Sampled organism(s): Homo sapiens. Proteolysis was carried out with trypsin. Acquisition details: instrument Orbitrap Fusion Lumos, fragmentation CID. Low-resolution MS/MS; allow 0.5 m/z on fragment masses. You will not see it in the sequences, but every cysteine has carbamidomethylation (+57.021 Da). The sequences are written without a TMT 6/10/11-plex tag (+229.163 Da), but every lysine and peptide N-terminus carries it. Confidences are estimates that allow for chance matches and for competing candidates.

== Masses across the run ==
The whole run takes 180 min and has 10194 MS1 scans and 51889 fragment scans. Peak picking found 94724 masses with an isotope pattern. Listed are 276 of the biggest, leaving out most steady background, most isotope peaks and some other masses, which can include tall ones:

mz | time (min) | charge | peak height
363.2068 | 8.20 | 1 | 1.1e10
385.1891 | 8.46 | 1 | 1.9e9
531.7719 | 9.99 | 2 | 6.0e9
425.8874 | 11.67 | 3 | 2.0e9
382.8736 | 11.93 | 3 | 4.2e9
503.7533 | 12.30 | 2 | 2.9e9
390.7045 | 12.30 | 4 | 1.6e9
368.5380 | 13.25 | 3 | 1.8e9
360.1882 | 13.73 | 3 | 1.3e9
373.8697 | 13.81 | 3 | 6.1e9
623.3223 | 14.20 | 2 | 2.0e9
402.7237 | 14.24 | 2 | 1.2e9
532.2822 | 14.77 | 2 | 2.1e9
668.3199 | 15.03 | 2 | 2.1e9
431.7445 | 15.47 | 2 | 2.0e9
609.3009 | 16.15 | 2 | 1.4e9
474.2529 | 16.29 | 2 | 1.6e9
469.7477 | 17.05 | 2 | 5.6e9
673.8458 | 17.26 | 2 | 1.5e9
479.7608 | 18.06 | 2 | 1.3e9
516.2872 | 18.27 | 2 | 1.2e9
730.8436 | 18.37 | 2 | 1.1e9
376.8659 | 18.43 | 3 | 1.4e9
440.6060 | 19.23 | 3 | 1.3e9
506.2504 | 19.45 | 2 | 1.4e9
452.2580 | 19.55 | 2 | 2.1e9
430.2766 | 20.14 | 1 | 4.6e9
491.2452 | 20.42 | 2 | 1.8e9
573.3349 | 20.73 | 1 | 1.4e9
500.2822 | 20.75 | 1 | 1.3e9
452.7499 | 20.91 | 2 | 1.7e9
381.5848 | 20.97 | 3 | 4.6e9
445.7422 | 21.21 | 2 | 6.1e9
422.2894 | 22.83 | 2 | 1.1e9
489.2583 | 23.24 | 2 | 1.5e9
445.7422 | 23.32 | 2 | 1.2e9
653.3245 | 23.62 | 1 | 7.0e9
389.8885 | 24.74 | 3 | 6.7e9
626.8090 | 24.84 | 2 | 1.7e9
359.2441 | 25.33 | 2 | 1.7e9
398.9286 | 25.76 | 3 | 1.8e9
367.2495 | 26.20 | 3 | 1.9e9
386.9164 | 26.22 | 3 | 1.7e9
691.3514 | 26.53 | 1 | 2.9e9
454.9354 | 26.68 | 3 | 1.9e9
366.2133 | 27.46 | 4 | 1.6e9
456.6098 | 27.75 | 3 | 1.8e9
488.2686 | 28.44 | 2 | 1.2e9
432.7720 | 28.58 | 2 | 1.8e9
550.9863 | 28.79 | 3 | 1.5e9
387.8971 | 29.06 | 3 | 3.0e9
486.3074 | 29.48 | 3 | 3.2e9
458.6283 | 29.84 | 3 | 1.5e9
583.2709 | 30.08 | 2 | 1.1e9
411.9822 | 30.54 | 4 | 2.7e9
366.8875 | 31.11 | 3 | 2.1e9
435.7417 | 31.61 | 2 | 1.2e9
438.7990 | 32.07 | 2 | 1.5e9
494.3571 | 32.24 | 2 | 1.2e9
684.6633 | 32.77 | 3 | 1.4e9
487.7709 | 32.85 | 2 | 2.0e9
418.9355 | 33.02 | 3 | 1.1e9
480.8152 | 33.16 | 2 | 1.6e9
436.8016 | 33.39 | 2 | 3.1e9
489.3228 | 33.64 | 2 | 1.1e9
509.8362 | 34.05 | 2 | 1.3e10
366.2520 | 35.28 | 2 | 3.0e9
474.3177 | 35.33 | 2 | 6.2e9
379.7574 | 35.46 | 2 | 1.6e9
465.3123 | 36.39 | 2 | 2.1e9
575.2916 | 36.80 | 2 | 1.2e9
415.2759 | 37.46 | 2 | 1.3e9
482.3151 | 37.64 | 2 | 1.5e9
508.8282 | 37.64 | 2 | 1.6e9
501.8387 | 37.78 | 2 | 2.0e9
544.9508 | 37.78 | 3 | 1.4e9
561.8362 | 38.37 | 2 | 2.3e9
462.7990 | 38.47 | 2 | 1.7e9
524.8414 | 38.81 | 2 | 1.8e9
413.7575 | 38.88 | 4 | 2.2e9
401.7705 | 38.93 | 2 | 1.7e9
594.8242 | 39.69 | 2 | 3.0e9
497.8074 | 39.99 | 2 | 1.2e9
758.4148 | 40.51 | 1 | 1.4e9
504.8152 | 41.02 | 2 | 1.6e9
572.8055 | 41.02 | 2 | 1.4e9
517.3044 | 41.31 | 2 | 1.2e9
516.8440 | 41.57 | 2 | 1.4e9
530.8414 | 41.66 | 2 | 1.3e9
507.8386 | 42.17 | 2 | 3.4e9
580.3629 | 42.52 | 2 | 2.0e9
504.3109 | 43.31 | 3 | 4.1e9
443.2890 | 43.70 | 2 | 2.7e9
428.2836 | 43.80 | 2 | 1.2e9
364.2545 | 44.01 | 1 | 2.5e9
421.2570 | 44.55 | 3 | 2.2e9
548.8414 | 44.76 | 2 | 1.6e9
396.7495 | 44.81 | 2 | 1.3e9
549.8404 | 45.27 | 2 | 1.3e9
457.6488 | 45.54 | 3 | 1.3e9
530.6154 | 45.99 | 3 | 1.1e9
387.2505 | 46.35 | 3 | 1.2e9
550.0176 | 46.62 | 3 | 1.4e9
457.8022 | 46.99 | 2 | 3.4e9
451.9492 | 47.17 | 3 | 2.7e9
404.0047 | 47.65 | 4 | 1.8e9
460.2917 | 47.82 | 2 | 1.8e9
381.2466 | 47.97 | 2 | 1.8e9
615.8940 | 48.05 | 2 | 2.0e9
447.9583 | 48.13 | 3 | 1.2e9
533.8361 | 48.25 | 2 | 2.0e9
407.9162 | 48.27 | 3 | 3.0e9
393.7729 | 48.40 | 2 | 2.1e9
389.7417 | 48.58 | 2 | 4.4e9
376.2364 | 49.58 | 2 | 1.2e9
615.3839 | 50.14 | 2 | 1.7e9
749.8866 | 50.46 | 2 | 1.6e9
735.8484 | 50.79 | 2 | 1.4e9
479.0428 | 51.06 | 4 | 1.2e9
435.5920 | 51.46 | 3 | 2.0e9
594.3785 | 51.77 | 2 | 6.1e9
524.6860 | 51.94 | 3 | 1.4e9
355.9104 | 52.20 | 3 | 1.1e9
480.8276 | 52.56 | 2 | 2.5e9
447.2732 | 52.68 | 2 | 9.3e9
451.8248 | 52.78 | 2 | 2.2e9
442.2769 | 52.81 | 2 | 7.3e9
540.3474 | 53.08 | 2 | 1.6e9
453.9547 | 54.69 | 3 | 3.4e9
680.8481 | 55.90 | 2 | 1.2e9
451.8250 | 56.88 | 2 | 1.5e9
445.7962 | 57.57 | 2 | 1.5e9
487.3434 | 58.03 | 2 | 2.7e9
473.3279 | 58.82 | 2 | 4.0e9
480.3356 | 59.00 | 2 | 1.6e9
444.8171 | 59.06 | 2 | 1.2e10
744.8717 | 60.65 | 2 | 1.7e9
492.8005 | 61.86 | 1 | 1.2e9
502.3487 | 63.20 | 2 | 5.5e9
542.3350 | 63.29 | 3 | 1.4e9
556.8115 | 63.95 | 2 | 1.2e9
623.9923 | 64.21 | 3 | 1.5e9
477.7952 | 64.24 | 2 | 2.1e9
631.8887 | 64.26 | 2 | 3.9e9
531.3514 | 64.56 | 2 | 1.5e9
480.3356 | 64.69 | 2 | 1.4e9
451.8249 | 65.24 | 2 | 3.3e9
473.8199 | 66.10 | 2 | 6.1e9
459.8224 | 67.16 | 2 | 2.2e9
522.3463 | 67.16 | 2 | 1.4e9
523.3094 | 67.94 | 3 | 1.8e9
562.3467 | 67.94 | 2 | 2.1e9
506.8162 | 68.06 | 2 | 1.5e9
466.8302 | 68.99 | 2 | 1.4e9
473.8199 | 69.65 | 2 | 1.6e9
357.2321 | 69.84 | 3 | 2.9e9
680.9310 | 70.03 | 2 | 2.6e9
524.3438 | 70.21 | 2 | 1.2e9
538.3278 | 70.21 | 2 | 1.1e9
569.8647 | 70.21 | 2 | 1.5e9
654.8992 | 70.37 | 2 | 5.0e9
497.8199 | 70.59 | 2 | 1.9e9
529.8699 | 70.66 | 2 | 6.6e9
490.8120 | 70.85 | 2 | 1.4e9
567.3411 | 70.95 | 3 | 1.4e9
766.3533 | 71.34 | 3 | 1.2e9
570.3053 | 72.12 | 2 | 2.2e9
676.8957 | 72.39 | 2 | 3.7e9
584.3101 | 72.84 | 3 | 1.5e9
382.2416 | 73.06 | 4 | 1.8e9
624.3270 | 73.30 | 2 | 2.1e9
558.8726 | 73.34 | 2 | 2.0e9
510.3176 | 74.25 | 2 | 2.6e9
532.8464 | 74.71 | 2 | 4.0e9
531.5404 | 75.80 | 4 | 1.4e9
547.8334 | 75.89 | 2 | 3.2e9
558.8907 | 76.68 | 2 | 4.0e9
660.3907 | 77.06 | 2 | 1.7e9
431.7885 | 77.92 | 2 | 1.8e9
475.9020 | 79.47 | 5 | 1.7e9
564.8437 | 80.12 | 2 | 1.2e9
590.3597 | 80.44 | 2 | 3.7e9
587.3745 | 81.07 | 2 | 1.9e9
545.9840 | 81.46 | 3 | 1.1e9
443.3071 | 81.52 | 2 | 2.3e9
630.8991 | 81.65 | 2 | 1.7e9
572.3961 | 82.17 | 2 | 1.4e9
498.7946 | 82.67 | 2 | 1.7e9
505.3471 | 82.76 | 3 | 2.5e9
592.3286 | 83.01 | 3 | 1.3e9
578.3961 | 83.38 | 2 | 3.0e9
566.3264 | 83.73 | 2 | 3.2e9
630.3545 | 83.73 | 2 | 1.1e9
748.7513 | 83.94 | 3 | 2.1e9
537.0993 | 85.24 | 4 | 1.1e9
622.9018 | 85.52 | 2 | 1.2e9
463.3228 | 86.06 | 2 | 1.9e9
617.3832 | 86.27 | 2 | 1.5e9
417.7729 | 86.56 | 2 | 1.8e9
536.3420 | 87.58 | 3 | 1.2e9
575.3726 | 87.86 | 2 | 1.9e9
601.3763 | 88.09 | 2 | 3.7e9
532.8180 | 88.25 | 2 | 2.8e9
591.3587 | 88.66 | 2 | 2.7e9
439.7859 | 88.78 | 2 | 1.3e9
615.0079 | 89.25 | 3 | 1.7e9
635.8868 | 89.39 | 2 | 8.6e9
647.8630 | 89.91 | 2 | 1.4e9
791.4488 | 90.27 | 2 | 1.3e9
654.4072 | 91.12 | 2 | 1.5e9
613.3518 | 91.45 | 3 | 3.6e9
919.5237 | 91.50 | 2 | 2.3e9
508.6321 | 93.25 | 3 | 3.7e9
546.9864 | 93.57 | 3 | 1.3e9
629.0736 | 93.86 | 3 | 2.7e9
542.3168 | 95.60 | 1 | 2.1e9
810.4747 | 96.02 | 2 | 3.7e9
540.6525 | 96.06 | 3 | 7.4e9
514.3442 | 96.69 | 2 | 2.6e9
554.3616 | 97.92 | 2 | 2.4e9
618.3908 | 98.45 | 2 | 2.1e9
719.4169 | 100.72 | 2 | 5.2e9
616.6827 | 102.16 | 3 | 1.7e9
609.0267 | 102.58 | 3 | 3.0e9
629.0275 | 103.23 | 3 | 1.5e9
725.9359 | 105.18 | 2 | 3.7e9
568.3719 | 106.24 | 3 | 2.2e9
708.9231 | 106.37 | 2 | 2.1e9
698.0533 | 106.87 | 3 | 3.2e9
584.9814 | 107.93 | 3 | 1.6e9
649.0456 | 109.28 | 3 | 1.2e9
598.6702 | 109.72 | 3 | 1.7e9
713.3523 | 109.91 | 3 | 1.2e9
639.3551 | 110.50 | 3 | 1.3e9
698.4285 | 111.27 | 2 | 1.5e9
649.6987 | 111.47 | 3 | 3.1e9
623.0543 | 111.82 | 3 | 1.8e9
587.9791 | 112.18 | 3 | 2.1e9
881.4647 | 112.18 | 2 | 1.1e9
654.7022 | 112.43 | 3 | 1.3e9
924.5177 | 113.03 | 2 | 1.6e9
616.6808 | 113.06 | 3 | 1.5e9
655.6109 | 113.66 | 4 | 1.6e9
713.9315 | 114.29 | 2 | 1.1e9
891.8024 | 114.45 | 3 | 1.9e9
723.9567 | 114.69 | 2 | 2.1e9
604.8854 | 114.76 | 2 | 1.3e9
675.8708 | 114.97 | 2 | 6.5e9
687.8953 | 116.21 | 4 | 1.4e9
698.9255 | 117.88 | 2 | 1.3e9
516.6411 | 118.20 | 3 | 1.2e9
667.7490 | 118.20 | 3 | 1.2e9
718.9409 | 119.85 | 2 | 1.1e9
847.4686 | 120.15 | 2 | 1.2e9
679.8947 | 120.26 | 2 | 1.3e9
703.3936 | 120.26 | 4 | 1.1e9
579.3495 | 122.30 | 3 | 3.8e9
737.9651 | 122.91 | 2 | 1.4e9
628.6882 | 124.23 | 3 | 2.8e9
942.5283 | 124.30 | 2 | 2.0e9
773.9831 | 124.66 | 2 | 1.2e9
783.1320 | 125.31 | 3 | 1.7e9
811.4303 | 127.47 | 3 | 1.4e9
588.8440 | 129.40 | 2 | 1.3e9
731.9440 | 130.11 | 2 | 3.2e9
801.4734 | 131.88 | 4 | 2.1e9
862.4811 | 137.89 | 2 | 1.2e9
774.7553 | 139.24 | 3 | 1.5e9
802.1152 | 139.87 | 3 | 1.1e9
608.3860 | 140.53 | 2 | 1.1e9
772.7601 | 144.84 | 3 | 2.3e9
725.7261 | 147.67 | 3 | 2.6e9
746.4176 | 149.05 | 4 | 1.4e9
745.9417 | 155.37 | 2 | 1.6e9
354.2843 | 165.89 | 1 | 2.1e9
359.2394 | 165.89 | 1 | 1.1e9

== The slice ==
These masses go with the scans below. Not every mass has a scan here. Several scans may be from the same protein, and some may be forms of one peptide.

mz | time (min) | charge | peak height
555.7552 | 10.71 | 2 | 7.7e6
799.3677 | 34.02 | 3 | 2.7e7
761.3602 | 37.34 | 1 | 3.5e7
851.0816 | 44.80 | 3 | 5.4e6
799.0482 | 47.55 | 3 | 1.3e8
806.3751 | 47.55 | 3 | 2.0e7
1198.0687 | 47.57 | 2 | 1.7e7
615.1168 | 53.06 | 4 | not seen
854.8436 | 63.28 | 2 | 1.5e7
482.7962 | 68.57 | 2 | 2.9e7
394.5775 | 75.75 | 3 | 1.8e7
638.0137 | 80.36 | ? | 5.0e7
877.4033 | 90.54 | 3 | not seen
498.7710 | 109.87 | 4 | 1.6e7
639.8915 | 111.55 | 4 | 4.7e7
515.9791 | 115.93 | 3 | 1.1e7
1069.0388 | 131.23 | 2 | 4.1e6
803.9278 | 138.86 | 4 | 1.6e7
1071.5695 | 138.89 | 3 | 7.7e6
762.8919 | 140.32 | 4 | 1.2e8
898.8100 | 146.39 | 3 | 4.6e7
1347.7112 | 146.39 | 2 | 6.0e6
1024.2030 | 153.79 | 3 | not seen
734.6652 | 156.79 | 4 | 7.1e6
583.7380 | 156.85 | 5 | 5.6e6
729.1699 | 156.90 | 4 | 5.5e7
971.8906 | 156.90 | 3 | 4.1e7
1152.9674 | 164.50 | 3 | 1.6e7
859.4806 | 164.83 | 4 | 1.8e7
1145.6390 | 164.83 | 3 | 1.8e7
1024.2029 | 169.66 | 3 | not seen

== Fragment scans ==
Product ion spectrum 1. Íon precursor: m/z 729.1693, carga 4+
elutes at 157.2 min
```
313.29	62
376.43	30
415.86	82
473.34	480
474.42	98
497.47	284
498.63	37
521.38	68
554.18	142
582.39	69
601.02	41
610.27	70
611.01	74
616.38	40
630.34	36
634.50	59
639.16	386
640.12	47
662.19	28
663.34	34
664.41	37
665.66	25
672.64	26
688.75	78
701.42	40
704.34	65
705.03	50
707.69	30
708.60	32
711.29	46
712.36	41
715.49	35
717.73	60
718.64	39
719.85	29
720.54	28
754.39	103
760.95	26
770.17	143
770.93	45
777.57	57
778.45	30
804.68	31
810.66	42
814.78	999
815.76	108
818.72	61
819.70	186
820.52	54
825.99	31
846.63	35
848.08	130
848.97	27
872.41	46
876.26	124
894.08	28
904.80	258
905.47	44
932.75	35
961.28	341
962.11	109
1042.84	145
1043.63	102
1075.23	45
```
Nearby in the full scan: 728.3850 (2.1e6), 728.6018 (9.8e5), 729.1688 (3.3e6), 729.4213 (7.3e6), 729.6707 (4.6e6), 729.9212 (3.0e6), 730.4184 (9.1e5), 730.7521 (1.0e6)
Fragment assignments: 376.43 [y_1], 473.34 [y_2], 415.86 [y_3++], 554.18 [y_5++], 639.16 [y_7++], 754.39 [y_9++], 818.72 [y_10++], 876.26 [y_11++], 932.75 [y_12++], 664.41 [b_4], 777.57 [b_5], 770.17 [b_12++], 819.70 [b_13++], 848.08 [b_14++], 904.80 [b_15++], 1042.84 [b_17++], 497.47 [y_4++ or b_7++], 961.28 [y_13++ or b_16++], 474.42 [y_2 13C], 778.45 [b_5 13C]
Rank 1: GYTLLSEGIDEMVGIIYKPK
Certainty: 99%
From: U5 small nuclear ribonucleoprotein 200 kDa helicase (SNRNP200, O75643)

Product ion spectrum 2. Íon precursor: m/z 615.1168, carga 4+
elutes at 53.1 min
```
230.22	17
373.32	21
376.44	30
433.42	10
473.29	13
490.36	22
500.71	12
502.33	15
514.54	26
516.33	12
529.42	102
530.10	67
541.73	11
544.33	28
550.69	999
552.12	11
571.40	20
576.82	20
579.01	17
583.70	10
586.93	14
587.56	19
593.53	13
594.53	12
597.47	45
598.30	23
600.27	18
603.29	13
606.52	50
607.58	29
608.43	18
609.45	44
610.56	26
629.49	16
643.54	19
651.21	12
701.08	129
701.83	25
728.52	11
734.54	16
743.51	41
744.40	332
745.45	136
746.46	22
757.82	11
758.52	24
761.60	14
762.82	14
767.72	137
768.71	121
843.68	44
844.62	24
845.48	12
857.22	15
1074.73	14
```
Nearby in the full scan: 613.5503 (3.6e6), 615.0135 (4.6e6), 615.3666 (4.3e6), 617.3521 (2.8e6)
Fragment assignments: 376.44 [y_1], 529.42 [y_6++], 373.32 [b_3++], 701.08 [b_9++]
Rank 1: SAKPGQEEDGPLKGK
Certainty: 99%
From: Transcription initiation factor TFIID subunit 6 (TAF6, P49848)

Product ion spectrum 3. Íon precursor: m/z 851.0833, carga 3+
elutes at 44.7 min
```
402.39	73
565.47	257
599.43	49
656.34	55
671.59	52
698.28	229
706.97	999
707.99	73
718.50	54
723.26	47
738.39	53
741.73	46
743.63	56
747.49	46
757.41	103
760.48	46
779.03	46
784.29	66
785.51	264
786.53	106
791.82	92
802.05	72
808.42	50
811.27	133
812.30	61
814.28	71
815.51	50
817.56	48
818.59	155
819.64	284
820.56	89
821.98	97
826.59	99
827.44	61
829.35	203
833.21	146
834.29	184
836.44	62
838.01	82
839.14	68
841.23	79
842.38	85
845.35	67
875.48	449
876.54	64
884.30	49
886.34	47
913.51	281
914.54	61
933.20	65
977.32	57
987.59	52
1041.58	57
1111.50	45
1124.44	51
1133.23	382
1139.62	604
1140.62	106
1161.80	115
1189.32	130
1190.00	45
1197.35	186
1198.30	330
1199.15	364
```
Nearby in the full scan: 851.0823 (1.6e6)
Fragment assignments: 402.39 [y_3], 987.59 [y_10], 565.47 [y_12++], 706.97 [y_15++], 1133.23 [y_24++], 599.43 [b_5], 656.34 [b_6], 785.51 [b_7], 913.51 [b_8], 1139.62 [b_10], 747.49 [b_14++], 818.59 [b_16++], 875.48 [b_18++], 1189.32 [b_24++], 842.38 [y_8-NH3], 1041.58 [y_11-NH3], 838.01 [b_17-H2O++], 757.41 [a_7], 786.53 [b_7 13C], 914.54 [b_8 13C], 1140.62 [b_10 13C]
Rank 1: GPGASGEQPEPGEAAAGGAAEEARR
Certainty: 90%
From: Golgi resident protein GCP60 (ACBD3, Q9H3P7)

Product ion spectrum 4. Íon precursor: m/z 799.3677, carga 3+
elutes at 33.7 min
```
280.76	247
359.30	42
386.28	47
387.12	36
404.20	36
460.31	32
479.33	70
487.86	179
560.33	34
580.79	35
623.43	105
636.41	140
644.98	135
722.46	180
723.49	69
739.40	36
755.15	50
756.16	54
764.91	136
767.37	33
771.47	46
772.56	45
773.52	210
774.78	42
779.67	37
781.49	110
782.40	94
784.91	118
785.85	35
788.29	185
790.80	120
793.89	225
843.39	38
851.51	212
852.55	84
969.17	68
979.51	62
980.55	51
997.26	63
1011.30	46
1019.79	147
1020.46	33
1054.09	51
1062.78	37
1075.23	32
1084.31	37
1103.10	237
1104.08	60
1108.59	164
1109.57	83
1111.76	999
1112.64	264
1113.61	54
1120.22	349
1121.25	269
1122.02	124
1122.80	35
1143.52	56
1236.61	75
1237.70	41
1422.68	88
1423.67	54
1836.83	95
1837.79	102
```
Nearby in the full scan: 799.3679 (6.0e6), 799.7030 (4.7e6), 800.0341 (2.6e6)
Fragment assignments: 404.20 [y_3], 560.33 [y_4], 280.76 [y_4++], 487.86 [y_8++], 580.79 [y_10++], 644.98 [y_11++], 773.52 [y_13++], 969.17 [y_16++], 1019.79 [y_17++], 359.30 [b_1], 460.31 [b_2], 623.43 [b_3], 722.46 [b_4], 851.51 [b_5], 979.51 [b_6], 1108.59 [b_7], 1236.61 [b_8], 1422.68 [b_10], 1836.83 [b_14], 997.26 [b_15++], 1054.09 [b_16++], 1111.76 [b_17++], 771.47 [y_6-H2O], 843.39 [y_7-NH3], 1143.52 [y_10-NH3], 723.49 [b_4 13C], 852.55 [b_5 13C], 1109.57 [b_7 13C], 1237.70 [b_8 13C], 1423.67 [b_10 13C], 1837.79 [b_14 13C]
Rank 1: ETYVEQEQGENANDRNDR
Certainty: 99%
From: Exosome complex exonuclease RRP44 (DIS3, Q9Y2L1)

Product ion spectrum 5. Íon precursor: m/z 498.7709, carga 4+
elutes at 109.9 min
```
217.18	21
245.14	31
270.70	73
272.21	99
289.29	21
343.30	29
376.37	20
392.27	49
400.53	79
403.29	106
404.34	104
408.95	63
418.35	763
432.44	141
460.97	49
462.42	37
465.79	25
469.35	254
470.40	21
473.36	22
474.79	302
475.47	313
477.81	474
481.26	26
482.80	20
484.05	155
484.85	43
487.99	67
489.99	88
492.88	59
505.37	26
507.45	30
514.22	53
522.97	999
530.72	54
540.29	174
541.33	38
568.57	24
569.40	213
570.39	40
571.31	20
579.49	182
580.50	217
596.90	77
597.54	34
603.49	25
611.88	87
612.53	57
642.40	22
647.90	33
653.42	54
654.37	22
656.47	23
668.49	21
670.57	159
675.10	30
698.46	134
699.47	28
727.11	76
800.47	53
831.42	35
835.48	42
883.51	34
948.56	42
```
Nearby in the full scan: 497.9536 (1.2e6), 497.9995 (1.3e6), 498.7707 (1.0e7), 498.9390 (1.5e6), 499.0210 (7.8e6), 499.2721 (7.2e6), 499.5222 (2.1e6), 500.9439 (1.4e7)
Fragment assignments: 289.29 [y_2], 403.29 [y_3], 540.29 [y_4], 653.42 [y_5], 800.47 [y_6], 522.97 [y_8++], 579.49 [y_9++], 647.90 [y_10++], 432.44 [y_10+++], 343.30 [b_1], 569.40 [b_3], 698.46 [b_4], 835.48 [b_5], 418.35 [b_5++], 948.56 [b_6], 596.90 [b_8++], 670.57 [b_9++], 727.11 [b_10++], 272.21 [y_2-NH3], 570.39 [b_3 13C], 654.37 [y_5 13C], 699.47 [b_4 13C]
Rank 1: LPEEHIPFFLHNNR
Certainty: 99%
From: EGF domain-specific O-linked N-acetylglucosamine transferase (EOGT, Q5NDL2)

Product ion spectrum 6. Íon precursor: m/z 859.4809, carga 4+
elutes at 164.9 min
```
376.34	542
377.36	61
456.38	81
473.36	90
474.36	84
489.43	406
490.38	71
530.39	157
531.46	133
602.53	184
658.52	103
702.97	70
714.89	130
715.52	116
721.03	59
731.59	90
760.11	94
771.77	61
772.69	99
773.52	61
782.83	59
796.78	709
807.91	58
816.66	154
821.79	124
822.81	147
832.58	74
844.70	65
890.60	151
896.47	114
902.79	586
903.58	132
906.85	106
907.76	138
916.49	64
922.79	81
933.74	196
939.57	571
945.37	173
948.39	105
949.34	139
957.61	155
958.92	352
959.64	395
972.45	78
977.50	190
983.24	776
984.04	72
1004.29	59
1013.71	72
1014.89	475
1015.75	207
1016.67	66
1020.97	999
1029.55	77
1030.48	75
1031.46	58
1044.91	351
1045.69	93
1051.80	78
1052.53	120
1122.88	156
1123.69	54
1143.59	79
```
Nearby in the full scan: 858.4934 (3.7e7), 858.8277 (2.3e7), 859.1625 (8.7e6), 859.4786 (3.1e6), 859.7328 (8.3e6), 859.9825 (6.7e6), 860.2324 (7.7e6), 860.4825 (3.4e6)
Fragment assignments: 376.34 [y_1], 489.43 [y_2], 602.53 [y_3], 731.59 [y_4], 832.58 [y_5], 933.74 [y_6], 702.97 [y_11++], 760.11 [y_12++], 816.66 [y_13++], 922.79 [y_15++], 1004.29 [y_16++], 456.38 [b_2], 844.70 [b_5], 957.61 [b_6], 658.52 [b_9++], 902.79 [b_13++], 958.92 [b_14++], 1044.91 [b_16++], 1122.88 [b_18++], 1051.80 [y_17-H2O++], 939.57 [b_6-H2O], 377.36 [y_1 13C], 490.38 [y_2 13C]
Rank 1: LLPQYLDQDLYIVINGGVEETTELLK
Certainty: 99%
From: Aldehyde dehydrogenase family 3 member A2 (ALDH3A2, P51648)

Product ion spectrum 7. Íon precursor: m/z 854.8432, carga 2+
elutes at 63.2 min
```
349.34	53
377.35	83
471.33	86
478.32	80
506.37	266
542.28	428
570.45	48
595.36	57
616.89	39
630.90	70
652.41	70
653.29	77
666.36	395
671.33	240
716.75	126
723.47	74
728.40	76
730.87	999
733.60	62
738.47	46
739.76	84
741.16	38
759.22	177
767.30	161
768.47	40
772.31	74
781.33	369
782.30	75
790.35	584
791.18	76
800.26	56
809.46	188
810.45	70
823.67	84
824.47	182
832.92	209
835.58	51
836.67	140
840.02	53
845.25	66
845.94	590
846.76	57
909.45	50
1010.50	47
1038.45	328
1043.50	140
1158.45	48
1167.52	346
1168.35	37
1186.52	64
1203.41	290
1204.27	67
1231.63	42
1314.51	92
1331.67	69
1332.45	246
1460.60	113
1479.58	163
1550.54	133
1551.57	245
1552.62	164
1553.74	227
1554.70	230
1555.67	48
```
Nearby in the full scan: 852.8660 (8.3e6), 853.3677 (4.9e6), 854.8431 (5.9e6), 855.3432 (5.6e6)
Fragment assignments: 471.33 [y_4], 542.28 [y_5], 671.33 [y_6], 800.26 [y_7], 1043.50 [y_10], 1203.41 [y_11], 1332.45 [y_12], 377.35 [b_1], 506.37 [b_2], 666.36 [b_3], 723.47 [b_4], 909.45 [b_6], 1038.45 [b_7], 1167.52 [b_8], 1460.60 [b_11], 653.29 [y_6-H2O], 1314.51 [y_12-H2O], 349.34 [a_1], 478.32 [a_2], 824.47 [a_5], 1010.50 [a_7], 845.94 [precursor-H2O++], 1168.35 [b_8 13C], 1204.27 [y_11 13C]
Rank 1: FECGEGEEAAETE with a sodium ion in place of a proton (+21.982 Da); the site is not settled
Certainty: 90%
From: Elongation factor Ts, mitochondrial (TSFM, P43897)

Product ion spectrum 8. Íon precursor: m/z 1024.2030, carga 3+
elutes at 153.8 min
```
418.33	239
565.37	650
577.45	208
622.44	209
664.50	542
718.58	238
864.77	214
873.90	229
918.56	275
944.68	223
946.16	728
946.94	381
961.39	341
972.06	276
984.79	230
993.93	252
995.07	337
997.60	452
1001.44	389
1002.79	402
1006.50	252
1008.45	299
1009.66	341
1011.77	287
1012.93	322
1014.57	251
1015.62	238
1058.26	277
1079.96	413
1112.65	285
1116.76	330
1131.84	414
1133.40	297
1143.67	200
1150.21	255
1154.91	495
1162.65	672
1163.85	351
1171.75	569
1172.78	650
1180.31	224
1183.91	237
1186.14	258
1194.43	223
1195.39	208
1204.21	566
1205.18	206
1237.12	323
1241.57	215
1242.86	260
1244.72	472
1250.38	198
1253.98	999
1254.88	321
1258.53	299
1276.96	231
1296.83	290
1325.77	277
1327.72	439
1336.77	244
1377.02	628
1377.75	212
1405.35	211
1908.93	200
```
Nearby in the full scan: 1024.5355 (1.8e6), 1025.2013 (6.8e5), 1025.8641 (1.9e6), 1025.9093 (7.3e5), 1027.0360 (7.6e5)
Fragment assignments: 418.33 [y_4], 565.37 [y_5], 664.50 [y_6], 1162.65 [y_11], 1325.77 [y_12], 1194.43 [y_22++], 1171.75 [b_9], 1242.86 [b_10], 873.90 [b_14++], 1908.93 [b_15], 1011.77 [b_16++], 1154.91 [b_19++], 1204.21 [b_20++], 1253.98 [b_21++], 1377.02 [b_23++], 1405.35 [b_24++], 864.77 [b_14-H2O++], 946.16 [b_15-H2O++], 1002.79 [b_16-H2O++], 1244.72 [b_21-H2O++], 1143.67 [a_9]
Rank 1: VELLGETSIAECLTYLDNGVVFVGSR
Certainty: 90%
From: DNA damage-binding protein 1 (DDB1, Q16531)

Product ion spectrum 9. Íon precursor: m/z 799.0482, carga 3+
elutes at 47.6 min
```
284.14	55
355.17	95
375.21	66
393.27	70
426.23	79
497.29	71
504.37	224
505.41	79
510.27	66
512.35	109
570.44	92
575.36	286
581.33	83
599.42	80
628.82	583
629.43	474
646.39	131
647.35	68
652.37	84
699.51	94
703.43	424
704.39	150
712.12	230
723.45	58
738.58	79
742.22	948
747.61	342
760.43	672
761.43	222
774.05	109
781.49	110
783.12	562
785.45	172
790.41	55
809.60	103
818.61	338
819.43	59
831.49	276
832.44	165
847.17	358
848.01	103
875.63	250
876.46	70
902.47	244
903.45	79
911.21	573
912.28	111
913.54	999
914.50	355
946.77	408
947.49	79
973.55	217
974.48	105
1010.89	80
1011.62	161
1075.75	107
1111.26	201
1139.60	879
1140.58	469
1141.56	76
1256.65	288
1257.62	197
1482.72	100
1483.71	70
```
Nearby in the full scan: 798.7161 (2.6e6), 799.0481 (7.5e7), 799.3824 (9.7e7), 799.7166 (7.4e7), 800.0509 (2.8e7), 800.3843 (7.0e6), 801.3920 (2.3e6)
Relative to scan 3, the neutral mass is about 156.11 Da lighter. The peaks in common include that scan's b_5, b_7, b_8, b_10, b_14++, b_16++ and b_18++. Moved by the same mass, divided by the ion's charge: scan 3's b_24++ to 1111.26 (b_23++ here), y_10 to 831.49 (y_9 here), y_15++ to 628.82 (y_14++ here).
Fragment assignments: 375.21 [y_3], 504.37 [y_4], 575.36 [y_5], 646.39 [y_6], 703.43 [y_7], 760.43 [y_8], 831.49 [y_9], 902.47 [y_10], 973.55 [y_11], 1256.65 [y_14], 628.82 [y_14++], 1482.72 [y_16], 742.22 [y_16++], 512.35 [b_4], 599.42 [b_5], 785.45 [b_7], 393.27 [b_7++], 913.54 [b_8], 1139.60 [b_10], 570.44 [b_10++], 712.12 [b_13++], 747.61 [b_14++], 783.12 [b_15++], 818.61 [b_16++], 847.17 [b_17++], 875.63 [b_18++], 911.21 [b_19++], 946.77 [b_20++], 1010.89 [b_21++], 1075.75 [b_22++], 1111.26 [b_23++], 581.33 [b_5-H2O], 738.58 [b_14-H2O++], 774.05 [b_15-H2O++], 809.60 [b_16-H2O++], 505.41 [y_4 13C], 704.39 [y_7 13C], 761.43 [y_8 13C], 832.44 [y_9 13C], 903.45 [y_10 13C], 914.50 [b_8 13C], 974.48 [y_11 13C], 1140.58 [b_10 13C], 1257.62 [y_14 13C], 1483.71 [y_16 13C]
Rank 1: GPGASGEQPEPGEAAAGGAAEEAR
Certainty: 99%
From: Golgi resident protein GCP60 (ACBD3, Q9H3P7)

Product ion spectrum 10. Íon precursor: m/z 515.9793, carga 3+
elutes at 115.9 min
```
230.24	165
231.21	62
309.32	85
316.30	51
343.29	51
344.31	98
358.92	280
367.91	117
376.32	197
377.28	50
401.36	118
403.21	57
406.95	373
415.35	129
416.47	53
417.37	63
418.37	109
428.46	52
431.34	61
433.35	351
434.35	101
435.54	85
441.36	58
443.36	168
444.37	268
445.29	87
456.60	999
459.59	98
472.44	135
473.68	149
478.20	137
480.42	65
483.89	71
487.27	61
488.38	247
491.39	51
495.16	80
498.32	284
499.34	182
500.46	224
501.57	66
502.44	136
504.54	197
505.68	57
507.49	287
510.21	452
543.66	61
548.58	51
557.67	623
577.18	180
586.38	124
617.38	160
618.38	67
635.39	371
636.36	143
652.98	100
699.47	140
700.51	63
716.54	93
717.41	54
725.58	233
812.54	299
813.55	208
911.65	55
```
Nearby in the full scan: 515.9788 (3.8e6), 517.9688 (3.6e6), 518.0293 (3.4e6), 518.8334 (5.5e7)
Fragment assignments: 376.32 [y_1], 433.35 [y_2], 635.39 [y_4], 367.91 [y_5++], 343.29 [b_1], 586.38 [b_3], 699.47 [b_4], 812.54 [b_5], 406.95 [b_5++], 911.65 [b_6], 456.60 [b_6++], 557.67 [b_8++], 617.38 [y_4-H2O], 358.92 [y_5-H2O++], 443.36 [a_2], 415.35 [y_2-H2O or y_6-H2O++], 510.21 [precursor-H2O+++], 377.28 [y_1 13C], 434.35 [y_2 13C], 636.36 [y_4 13C], 700.51 [b_4 13C]
Rank 1: IQDLLVDSGK
Certainty: 99%
From: Tumor necrosis factor receptor superfamily member 10A (TNFRSF10A, O00220)

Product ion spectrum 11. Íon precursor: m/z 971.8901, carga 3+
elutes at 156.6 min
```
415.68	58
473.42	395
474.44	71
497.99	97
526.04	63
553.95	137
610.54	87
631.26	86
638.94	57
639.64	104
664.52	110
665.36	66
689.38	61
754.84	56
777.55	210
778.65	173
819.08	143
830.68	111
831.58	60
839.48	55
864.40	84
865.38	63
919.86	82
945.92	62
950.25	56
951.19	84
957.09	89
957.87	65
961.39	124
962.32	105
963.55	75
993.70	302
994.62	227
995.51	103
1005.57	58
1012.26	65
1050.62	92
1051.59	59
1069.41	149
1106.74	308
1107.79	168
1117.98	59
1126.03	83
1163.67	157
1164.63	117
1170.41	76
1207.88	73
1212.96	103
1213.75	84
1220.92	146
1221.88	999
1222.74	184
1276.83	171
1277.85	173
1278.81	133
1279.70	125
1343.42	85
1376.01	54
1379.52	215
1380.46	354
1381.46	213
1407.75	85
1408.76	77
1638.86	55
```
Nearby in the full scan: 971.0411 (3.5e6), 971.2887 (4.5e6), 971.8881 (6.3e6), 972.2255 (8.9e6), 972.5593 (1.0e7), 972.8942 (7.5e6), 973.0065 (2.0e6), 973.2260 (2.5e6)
Same neutral mass as scan 1, in a different charge state. Recurring here: scan 1's b_4, b_5, y_2, y_5++ and y_7++.
Fragment assignments: 473.42 [y_2], 830.68 [y_3], 1106.74 [y_5], 553.95 [y_5++], 610.54 [y_6++], 1276.83 [y_7], 638.94 [y_7++], 1376.01 [y_8], 1069.41 [y_15++], 1126.03 [y_16++], 664.52 [b_4], 777.55 [b_5], 864.40 [b_6], 1050.62 [b_8], 1163.67 [b_9], 1407.75 [b_11], 961.39 [y_13++ or b_16++], 993.70 [y_4 or b_7], 474.44 [y_2 13C], 831.58 [y_3 13C], 1051.59 [b_8 13C], 1107.79 [y_5 13C], 1164.63 [b_9 13C], 1408.76 [b_11 13C]
Rank 1: GYTLLSEGIDEMVGIIYKPK
Certainty: 99%
From: U5 small nuclear ribonucleoprotein 200 kDa helicase (SNRNP200, O75643)

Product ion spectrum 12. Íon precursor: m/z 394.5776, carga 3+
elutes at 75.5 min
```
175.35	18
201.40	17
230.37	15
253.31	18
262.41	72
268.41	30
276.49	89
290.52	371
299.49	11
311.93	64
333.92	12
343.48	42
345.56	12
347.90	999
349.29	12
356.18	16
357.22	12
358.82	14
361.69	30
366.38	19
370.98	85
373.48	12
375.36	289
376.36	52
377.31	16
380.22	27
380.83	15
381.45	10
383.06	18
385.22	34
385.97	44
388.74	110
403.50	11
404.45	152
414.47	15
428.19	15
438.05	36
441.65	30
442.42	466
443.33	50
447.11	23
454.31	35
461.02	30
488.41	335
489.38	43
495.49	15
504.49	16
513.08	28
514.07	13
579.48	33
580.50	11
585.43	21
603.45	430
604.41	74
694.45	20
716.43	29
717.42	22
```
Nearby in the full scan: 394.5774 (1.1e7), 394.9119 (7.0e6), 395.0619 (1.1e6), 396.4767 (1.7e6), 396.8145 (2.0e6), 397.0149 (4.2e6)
Fragment assignments: 375.36 [y_3], 488.41 [y_4], 603.45 [y_5], 370.98 [y_6++], 343.48 [b_1], 442.42 [b_2], 579.48 [b_3], 290.52 [b_3++], 347.90 [b_4++], 404.45 [b_5++], 461.02 [b_6++], 585.43 [y_5-H2O], 388.74 [precursor-H2O+++], 376.36 [y_3 13C], 443.33 [b_2 13C], 489.38 [y_4 13C], 580.50 [b_3 13C], 604.41 [y_5 13C]
Rank 1: IVHDLISR
Certainty: 99%
From: MMS19 nucleotide excision repair protein homolog (MMS19, Q96T76)

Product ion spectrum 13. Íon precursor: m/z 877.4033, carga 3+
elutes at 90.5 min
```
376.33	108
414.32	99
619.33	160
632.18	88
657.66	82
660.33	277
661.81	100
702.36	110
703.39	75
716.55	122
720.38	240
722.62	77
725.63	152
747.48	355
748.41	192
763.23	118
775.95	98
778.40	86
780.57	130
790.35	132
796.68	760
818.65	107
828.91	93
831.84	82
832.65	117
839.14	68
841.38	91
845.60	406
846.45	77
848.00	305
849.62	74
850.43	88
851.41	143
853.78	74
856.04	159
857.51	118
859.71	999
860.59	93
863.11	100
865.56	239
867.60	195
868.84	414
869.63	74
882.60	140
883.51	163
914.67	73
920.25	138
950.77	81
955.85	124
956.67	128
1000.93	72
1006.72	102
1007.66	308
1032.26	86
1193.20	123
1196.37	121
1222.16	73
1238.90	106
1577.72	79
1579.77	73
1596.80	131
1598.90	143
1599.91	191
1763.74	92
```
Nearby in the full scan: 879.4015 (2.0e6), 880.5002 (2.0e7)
Fragment assignments: 376.33 [y_1], 619.33 [y_3], 720.38 [y_4], 867.60 [y_5], 1000.93 [y_15++], 414.32 [b_2], 660.33 [b_10++], 1577.72 [b_12], 1763.74 [b_14], 882.60 [b_14++], 955.85 [b_15++], 1006.72 [b_16++], 702.36 [y_4-H2O], 849.62 [y_5-H2O], 850.43 [y_5-NH3], 780.57 [b_12-H2O++]
Rank 1: ALTDDSDENEEEDAFTDQK
Certainty: 90%
From: InaD-like protein (PATJ, Q8NI35)

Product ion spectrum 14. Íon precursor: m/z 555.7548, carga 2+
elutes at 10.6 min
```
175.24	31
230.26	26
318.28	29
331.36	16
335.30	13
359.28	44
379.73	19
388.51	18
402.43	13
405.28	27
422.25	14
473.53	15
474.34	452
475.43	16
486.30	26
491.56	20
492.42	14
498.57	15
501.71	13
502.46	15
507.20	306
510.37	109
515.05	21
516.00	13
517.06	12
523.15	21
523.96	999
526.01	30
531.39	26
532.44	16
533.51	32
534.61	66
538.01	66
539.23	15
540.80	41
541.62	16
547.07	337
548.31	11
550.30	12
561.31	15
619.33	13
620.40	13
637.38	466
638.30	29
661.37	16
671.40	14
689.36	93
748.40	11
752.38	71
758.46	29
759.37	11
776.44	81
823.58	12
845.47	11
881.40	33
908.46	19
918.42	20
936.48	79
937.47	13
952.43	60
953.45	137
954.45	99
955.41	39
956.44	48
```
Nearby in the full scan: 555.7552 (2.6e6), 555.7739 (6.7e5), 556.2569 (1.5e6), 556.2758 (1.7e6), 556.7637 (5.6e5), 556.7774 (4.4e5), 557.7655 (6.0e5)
Fragment assignments: 175.24 [y_1], 637.38 [y_5], 752.38 [y_6], 359.28 [b_1], 474.34 [b_2], 689.36 [b_4], 776.44 [b_5], 936.48 [b_6], 318.28 [y_2-NH3], 405.28 [y_3-NH3], 758.46 [b_5-H2O], 918.42 [b_6-H2O], 547.07 [precursor-H2O++], 475.43 [b_2 13C], 638.30 [y_5 13C], 937.47 [b_6 13C]
Rank 1: EDSQSCR
Certainty: 99%
From: MMS19 nucleotide excision repair protein homolog (MMS19, Q96T76)

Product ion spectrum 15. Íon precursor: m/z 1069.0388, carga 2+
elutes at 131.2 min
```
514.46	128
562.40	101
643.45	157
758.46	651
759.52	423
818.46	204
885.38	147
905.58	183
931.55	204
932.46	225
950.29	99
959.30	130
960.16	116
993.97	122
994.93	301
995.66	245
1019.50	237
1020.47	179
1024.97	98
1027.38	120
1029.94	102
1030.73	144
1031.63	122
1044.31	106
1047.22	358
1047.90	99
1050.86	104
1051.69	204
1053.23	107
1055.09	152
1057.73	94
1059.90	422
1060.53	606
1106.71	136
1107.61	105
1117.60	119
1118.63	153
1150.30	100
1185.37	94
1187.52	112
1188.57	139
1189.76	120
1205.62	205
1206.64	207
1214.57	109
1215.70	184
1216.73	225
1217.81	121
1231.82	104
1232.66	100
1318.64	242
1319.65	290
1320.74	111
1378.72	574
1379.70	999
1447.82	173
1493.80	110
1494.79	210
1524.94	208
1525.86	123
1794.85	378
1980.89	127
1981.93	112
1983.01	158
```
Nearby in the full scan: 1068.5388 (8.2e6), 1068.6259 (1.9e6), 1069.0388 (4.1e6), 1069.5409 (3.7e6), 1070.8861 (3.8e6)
Fragment assignments: 562.40 [y_5], 818.46 [y_7], 931.55 [y_8], 1030.73 [y_9], 1117.60 [y_10], 1378.72 [y_12], 1493.80 [y_13], 514.46 [b_3], 643.45 [b_4], 758.46 [b_5], 905.58 [b_6], 1019.50 [b_7], 1106.71 [b_8], 1205.62 [b_9], 1318.64 [b_10], 1188.57 [b_9-NH3], 1059.90 [precursor-H2O++], 1020.47 [b_7 13C], 1107.61 [b_8 13C], 1189.76 [b_9-NH3 13C]
Rank 1: LGNEDFNSVIQQMAQGR with an M+1 precursor
Certainty: 65%
Alternative assignments: LGNEDFN[Deamidated]SVIQQMAQGR 30%
A deamidated peptide is hard to tell from a heavier isotope of the unmodified one.
From: InaD-like protein (PATJ, Q8NI35)

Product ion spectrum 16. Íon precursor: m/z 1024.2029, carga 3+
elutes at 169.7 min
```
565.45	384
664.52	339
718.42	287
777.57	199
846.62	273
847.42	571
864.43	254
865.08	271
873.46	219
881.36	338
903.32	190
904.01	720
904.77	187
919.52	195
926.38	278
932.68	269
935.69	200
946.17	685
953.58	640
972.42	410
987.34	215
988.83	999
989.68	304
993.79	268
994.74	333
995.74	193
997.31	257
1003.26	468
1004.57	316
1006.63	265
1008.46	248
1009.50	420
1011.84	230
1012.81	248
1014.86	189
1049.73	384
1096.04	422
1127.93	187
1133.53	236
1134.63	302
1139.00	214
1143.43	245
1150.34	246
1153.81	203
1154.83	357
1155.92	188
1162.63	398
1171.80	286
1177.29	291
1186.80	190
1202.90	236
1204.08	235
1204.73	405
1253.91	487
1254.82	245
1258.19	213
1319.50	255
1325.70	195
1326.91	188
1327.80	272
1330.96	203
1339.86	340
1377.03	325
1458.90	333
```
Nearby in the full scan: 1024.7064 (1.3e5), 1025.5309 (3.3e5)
Same precursor as scan 8, but 16 min later. Recurring here: scan 8's b_16++, b_19++, b_21++, b_23++, y_5, y_6, y_11 and y_12.
Fragment assignments: 565.45 [y_5], 664.52 [y_6], 1049.73 [y_10], 1162.63 [y_11], 1325.70 [y_12], 1171.80 [b_9], 873.46 [b_14++], 1011.84 [b_16++], 1154.83 [b_19++], 1253.91 [b_21++], 1377.03 [b_23++], 1153.81 [b_9-H2O], 946.17 [b_15-H2O++]
Rank 1: VELLGETSIAECLTYLDNGVVFVGSR
Certainty: 90%
From: DNA damage-binding protein 1 (DDB1, Q16531)

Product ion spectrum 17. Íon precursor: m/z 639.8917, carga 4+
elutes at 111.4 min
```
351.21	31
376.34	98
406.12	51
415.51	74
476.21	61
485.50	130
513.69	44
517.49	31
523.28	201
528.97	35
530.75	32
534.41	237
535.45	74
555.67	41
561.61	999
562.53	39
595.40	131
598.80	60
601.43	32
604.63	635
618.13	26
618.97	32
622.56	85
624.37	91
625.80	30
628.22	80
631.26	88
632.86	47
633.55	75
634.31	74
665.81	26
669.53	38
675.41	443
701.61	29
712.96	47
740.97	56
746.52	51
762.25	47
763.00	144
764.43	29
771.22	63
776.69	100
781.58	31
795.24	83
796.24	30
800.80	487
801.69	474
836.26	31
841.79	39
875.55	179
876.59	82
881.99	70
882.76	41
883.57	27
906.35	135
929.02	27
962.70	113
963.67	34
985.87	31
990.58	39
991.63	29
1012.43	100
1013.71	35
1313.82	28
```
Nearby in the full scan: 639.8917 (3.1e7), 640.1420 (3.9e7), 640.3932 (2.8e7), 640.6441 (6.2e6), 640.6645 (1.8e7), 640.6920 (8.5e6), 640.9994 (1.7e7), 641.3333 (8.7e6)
Fragment assignments: 534.41 [y_4], 633.55 [y_5], 746.52 [y_6], 875.55 [y_7], 990.58 [y_8], 1313.82 [y_11], 836.26 [y_12++], 985.87 [y_15++], 701.61 [b_2], 622.56 [b_5++], 523.28 [b_8+++], 841.79 [b_9++], 561.61 [b_9+++], 906.35 [b_10++], 604.63 [b_10+++], 962.70 [b_11++], 1012.43 [b_12++], 675.41 [b_12+++], 795.24 [b_15+++], 535.45 [y_4 13C], 876.59 [y_7 13C], 991.63 [y_8 13C]
Rank 1: KNANKPLLDEIVPVYR
Certainty: 99%
From: Golgi resident protein GCP60 (ACBD3, Q9H3P7)

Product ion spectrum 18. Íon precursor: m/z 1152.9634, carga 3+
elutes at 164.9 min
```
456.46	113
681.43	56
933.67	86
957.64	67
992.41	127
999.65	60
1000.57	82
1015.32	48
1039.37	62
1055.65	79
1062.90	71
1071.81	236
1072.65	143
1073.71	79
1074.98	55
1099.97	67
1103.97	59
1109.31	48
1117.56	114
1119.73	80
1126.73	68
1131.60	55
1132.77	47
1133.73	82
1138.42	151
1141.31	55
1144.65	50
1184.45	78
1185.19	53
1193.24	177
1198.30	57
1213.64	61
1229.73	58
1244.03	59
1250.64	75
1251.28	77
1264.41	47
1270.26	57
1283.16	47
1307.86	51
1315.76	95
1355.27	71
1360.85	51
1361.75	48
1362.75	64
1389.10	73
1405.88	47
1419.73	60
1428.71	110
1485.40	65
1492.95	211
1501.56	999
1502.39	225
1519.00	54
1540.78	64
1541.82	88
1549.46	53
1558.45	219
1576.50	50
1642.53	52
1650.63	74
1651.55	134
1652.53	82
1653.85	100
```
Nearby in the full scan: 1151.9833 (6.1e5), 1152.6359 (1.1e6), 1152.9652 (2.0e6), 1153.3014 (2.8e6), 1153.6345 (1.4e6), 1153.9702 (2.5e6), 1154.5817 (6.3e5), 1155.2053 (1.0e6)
Fragment assignments: 1213.64 [y_8], 1540.78 [y_12], 1653.85 [y_13], 1015.32 [y_16++], 1071.81 [y_17++], 1193.24 [y_19++], 1250.64 [y_20++], 1389.10 [y_22++], 1501.56 [y_24++], 456.46 [b_2], 681.43 [b_4], 957.64 [b_6], 1315.76 [b_9], 1198.30 [b_19++], 1055.65 [b_7-NH3], 933.67 [y_6 or y_15++], 1428.71 [b_10 or b_23++]
Rank 1: LLPQYLDQDLYIVINGGVEETTELLK, carrying a sodium ion in place of a proton (+21.982 Da) at an undetermined site
Certainty: 40%
Alternative assignments: another sequence or form 60%
From: Aldehyde dehydrogenase family 3 member A2 (ALDH3A2, P51648), if the peptide is right

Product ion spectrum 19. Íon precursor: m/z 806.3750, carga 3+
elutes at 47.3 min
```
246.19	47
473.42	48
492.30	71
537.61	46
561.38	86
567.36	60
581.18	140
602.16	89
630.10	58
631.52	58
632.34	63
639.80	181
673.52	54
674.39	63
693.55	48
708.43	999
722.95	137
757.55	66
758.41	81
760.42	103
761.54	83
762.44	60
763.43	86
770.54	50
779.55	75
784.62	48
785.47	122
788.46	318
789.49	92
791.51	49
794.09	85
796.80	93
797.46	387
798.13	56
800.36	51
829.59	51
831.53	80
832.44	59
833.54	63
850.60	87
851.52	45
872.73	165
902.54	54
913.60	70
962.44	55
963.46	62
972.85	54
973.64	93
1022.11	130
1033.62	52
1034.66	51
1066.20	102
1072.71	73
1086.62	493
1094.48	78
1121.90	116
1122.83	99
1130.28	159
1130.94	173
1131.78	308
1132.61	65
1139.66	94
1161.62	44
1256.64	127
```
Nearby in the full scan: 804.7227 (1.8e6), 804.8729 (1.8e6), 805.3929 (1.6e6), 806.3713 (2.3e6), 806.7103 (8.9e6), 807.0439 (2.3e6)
Fragment assignments: 246.19 [y_2], 760.42 [y_8], 831.53 [y_9], 902.54 [y_10], 973.64 [y_11], 1256.64 [y_14], 1066.20 [y_23++], 785.47 [b_7], 913.60 [b_8], 1161.62 [b_10], 722.95 [b_13++], 758.41 [b_14++], 794.09 [b_15++], 829.59 [b_16++], 1022.11 [b_21++], 1086.62 [b_22++], 1121.90 [b_23++]
Rank 1: GPGASGEQPEPGEAAAGGAAEEAR plus a sodium ion in place of a proton (+21.982 Da), site not determined
Certainty: 40%
Alternative assignments: another sequence or form 60%
From: Golgi resident protein GCP60 (ACBD3, Q9H3P7), if the peptide is right

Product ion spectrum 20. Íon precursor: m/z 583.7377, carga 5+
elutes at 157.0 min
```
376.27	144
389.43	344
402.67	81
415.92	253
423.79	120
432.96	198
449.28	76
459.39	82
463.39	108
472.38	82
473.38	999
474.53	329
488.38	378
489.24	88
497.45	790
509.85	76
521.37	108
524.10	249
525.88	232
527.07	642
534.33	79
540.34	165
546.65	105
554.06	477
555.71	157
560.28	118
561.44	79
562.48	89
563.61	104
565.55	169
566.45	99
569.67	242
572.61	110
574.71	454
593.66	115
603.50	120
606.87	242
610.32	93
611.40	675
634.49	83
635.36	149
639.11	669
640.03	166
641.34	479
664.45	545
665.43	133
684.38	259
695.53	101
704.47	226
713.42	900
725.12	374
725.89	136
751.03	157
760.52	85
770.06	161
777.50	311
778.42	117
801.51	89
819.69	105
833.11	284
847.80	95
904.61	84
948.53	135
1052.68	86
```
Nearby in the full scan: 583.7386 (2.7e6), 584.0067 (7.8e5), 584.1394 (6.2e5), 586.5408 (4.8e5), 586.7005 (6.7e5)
Fragment assignments: 376.27 [y_1], 473.38 [y_2], 554.06 [y_5++], 639.11 [y_7++], 641.34 [y_13+++], 713.42 [y_15+++], 664.45 [b_4], 777.50 [b_5], 704.47 [b_11++], 770.06 [b_12++], 819.69 [b_13++], 904.61 [b_15++], 534.33 [b_3-NH3], 497.45 [y_4++ or b_7++], 474.53 [y_2 13C], 665.43 [b_4 13C], 778.42 [b_5 13C]
Rank 1: GYTLLSEGIDEMVGIIYKPK with an M+1 precursor
Certainty: 99%
From: U5 small nuclear ribonucleoprotein 200 kDa helicase (SNRNP200, O75643)

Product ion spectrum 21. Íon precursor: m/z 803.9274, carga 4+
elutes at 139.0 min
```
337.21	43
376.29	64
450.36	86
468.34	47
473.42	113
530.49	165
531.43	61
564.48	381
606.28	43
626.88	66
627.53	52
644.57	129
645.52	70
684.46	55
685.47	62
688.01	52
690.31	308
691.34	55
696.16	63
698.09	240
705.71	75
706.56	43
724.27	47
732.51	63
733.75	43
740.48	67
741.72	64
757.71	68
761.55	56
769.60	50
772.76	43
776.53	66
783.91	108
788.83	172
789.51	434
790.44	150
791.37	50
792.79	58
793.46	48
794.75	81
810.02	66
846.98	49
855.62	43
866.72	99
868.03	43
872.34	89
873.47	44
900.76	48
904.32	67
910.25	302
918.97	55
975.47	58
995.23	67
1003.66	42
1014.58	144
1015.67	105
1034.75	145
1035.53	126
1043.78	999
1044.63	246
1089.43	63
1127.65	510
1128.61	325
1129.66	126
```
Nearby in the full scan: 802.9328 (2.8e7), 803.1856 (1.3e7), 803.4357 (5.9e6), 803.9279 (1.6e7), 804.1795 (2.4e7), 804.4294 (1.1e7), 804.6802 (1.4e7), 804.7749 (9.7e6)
Fragment assignments: 376.29 [y_1], 473.42 [y_2], 530.49 [y_3], 644.57 [y_4], 1003.66 [y_7], 810.02 [y_13++], 866.72 [y_14++], 910.25 [y_15++], 995.23 [y_17++], 1043.78 [y_18++], 789.51 [b_5], 1014.58 [b_7], 1127.65 [b_8], 564.48 [b_8++], 698.09 [b_11++], 740.48 [y_5-NH3], 1034.75 [y_18-H2O++], 531.43 [y_3 13C], 645.52 [y_4 13C], 790.44 [b_5 13C], 1015.67 [b_7 13C], 1128.61 [b_8 13C]
Rank 1: MSLVEPQIPGISIPTDTSNMDLNGPK
Certainty: 99%
From: Exosome complex exonuclease RRP44 (DIS3, Q9Y2L1)

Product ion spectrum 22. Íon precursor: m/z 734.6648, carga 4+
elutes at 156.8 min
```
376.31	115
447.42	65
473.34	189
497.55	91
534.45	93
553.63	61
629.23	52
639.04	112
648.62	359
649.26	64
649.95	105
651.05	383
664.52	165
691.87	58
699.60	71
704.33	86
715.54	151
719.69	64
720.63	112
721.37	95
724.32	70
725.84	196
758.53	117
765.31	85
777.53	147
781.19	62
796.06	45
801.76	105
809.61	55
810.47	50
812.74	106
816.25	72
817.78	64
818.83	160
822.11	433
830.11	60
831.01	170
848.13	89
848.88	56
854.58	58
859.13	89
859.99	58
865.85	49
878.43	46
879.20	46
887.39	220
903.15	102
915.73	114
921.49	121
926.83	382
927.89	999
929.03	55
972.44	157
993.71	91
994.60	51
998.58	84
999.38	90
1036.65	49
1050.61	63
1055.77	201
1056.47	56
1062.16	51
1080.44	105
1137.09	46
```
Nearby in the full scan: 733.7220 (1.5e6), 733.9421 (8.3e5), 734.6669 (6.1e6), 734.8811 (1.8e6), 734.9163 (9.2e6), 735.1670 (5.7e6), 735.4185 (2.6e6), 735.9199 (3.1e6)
Relative to scan 11, this peptide measures about 21.98 Da heavier. The peaks in common include scan 11's b_4, b_5, b_8, y_2 and y_7++. Shifted by that mass, divided by the ion's charge: scan 11's y_15++ to 1080.44.
Fragment assignments: 376.31 [y_1], 473.34 [y_2], 993.71 [y_4], 639.04 [y_7++], 818.83 [y_10++], 887.39 [y_11++], 648.62 [y_13+++], 1036.65 [y_14++], 1080.44 [y_15++], 720.63 [y_15+++], 664.52 [b_4], 777.53 [b_5], 1050.61 [b_8], 651.05 [b_10++], 715.54 [b_11++], 859.13 [b_14++], 915.73 [b_15++], 497.55 [y_4++ or b_7++], 972.44 [y_13++ or b_16++], 994.60 [y_4 13C]
Rank 1: GYTLLSEGIDEMVGIIYKPK and a sodium ion in place of a proton (+21.982 Da), position not fixed by the fragments
Certainty: 90%
From: U5 small nuclear ribonucleoprotein 200 kDa helicase (SNRNP200, O75643)

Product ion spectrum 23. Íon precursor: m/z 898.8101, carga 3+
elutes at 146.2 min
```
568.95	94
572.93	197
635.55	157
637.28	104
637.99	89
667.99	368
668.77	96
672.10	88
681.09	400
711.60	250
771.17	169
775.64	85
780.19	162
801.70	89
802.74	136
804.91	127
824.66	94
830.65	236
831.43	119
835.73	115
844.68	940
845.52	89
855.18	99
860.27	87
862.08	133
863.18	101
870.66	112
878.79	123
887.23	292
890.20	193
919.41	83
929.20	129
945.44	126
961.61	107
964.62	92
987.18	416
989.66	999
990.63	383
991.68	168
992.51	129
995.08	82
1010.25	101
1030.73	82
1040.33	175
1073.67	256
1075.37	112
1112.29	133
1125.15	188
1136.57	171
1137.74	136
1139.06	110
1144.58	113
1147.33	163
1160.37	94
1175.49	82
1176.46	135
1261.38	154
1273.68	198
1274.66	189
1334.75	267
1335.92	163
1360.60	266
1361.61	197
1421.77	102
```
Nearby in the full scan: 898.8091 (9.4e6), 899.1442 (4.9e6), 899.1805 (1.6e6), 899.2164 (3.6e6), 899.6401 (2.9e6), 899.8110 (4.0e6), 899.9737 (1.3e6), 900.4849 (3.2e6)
Fragment assignments: 1136.57 [y_9], 1334.75 [y_11], 667.99 [y_11++], 1421.77 [y_12], 711.60 [y_12++], 830.65 [b_6], 945.44 [b_7], 1073.67 [b_8], 1144.58 [b_9], 1273.68 [b_10], 1360.60 [b_11], 681.09 [b_11++], 780.19 [b_13++], 1040.33 [b_17++], 844.68 [b_14-H2O++], 989.66 [y_8 or y_17++], 1137.74 [y_9 13C], 1274.66 [b_10 13C], 1335.92 [y_11 13C], 1361.61 [b_11 13C]
Rank 1: SLAESLDQAESPTFPYLNTLLR
Certainty: 90%
From: Exosome complex exonuclease RRP44 (DIS3, Q9Y2L1)

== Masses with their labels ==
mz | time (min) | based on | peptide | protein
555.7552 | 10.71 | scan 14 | EDSQSCR | MMS19
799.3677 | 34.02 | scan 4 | ETYVEQEQGENANDRNDR | DIS3
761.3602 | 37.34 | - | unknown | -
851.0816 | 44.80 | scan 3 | GPGASGEQPEPGEAAAGGAAEEARR | ACBD3
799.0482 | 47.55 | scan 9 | GPGASGEQPEPGEAAAGGAAEEAR | ACBD3
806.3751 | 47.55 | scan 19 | GPGASGEQPEPGEAAAGGAAEEAR with a sodium ion in place of a proton (+21.982 Da); the site is not settled (only a guess) | ACBD3, if the peptide is right
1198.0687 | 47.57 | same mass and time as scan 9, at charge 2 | GPGASGEQPEPGEAAAGGAAEEAR | ACBD3
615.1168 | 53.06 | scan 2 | SAKPGQEEDGPLKGK | TAF6
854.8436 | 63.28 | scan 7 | FECGEGEEAAETE + a sodium ion in place of a proton (+21.982 Da) (site open) | TSFM
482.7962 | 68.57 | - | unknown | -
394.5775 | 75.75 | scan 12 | IVHDLISR | MMS19
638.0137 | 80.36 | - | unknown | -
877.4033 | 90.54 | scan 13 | ALTDDSDENEEEDAFTDQK | PATJ
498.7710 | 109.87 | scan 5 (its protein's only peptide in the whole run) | LPEEHIPFFLHNNR | EOGT (rests on one peptide)
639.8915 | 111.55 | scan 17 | KNANKPLLDEIVPVYR | ACBD3
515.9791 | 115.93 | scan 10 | IQDLLVDSGK | TNFRSF10A
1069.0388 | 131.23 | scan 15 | LGNEDFNSVIQQMAQGR with an M+1 precursor (uncertain) | PATJ
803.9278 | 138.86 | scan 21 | MSLVEPQIPGISIPTDTSNMDLNGPK | DIS3
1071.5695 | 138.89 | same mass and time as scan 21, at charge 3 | MSLVEPQIPGISIPTDTSNMDLNGPK | DIS3
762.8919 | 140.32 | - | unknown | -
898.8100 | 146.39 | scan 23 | SLAESLDQAESPTFPYLNTLLR | DIS3
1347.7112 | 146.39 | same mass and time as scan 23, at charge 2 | SLAESLDQAESPTFPYLNTLLR | DIS3
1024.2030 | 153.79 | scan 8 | VELLGETSIAECLTYLDNGVVFVGSR | DDB1
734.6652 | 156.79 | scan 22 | GYTLLSEGIDEMVGIIYKPK with a sodium ion in place of a proton (+21.982 Da) (unlocalised) | SNRNP200
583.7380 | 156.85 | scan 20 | GYTLLSEGIDEMVGIIYKPK with an M+1 precursor | SNRNP200
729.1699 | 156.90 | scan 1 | GYTLLSEGIDEMVGIIYKPK | SNRNP200
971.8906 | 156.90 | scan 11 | GYTLLSEGIDEMVGIIYKPK | SNRNP200
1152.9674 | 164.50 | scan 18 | LLPQYLDQDLYIVINGGVEETTELLK with a sodium ion in place of a proton (+21.982 Da); the site is not settled (only a guess) | ALDH3A2, if the peptide is right
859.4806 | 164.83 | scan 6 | LLPQYLDQDLYIVINGGVEETTELLK | ALDH3A2
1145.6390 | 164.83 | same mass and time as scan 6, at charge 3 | LLPQYLDQDLYIVINGGVEETTELLK | ALDH3A2
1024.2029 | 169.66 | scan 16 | VELLGETSIAECLTYLDNGVVFVGSR | DDB1

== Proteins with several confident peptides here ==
- Scans 3, 9 and 17: 3 peptides of Golgi resident protein GCP60 (ACBD3, Q9H3P7). These scans cover residues 50-74 and 469-484 of its 528 residues. Scan 19 may belong here too.
- Scans 4, 21 and 23: 3 peptides of Exosome complex exonuclease RRP44 (DIS3, Q9Y2L1). These scans cover residues 130-147, 720-741 and 925-950 of its 958 residues.
- Scans 12 and 14: 2 peptides of MMS19 nucleotide excision repair protein homolog (MMS19, Q96T76). These scans cover residues 196-203 and 497-503 of its 1030 residues.
- Scans 13 and 15: 2 peptides of InaD-like protein (PATJ, Q8NI35). These scans cover residues 114-130 and 1207-1225 of its 1801 residues.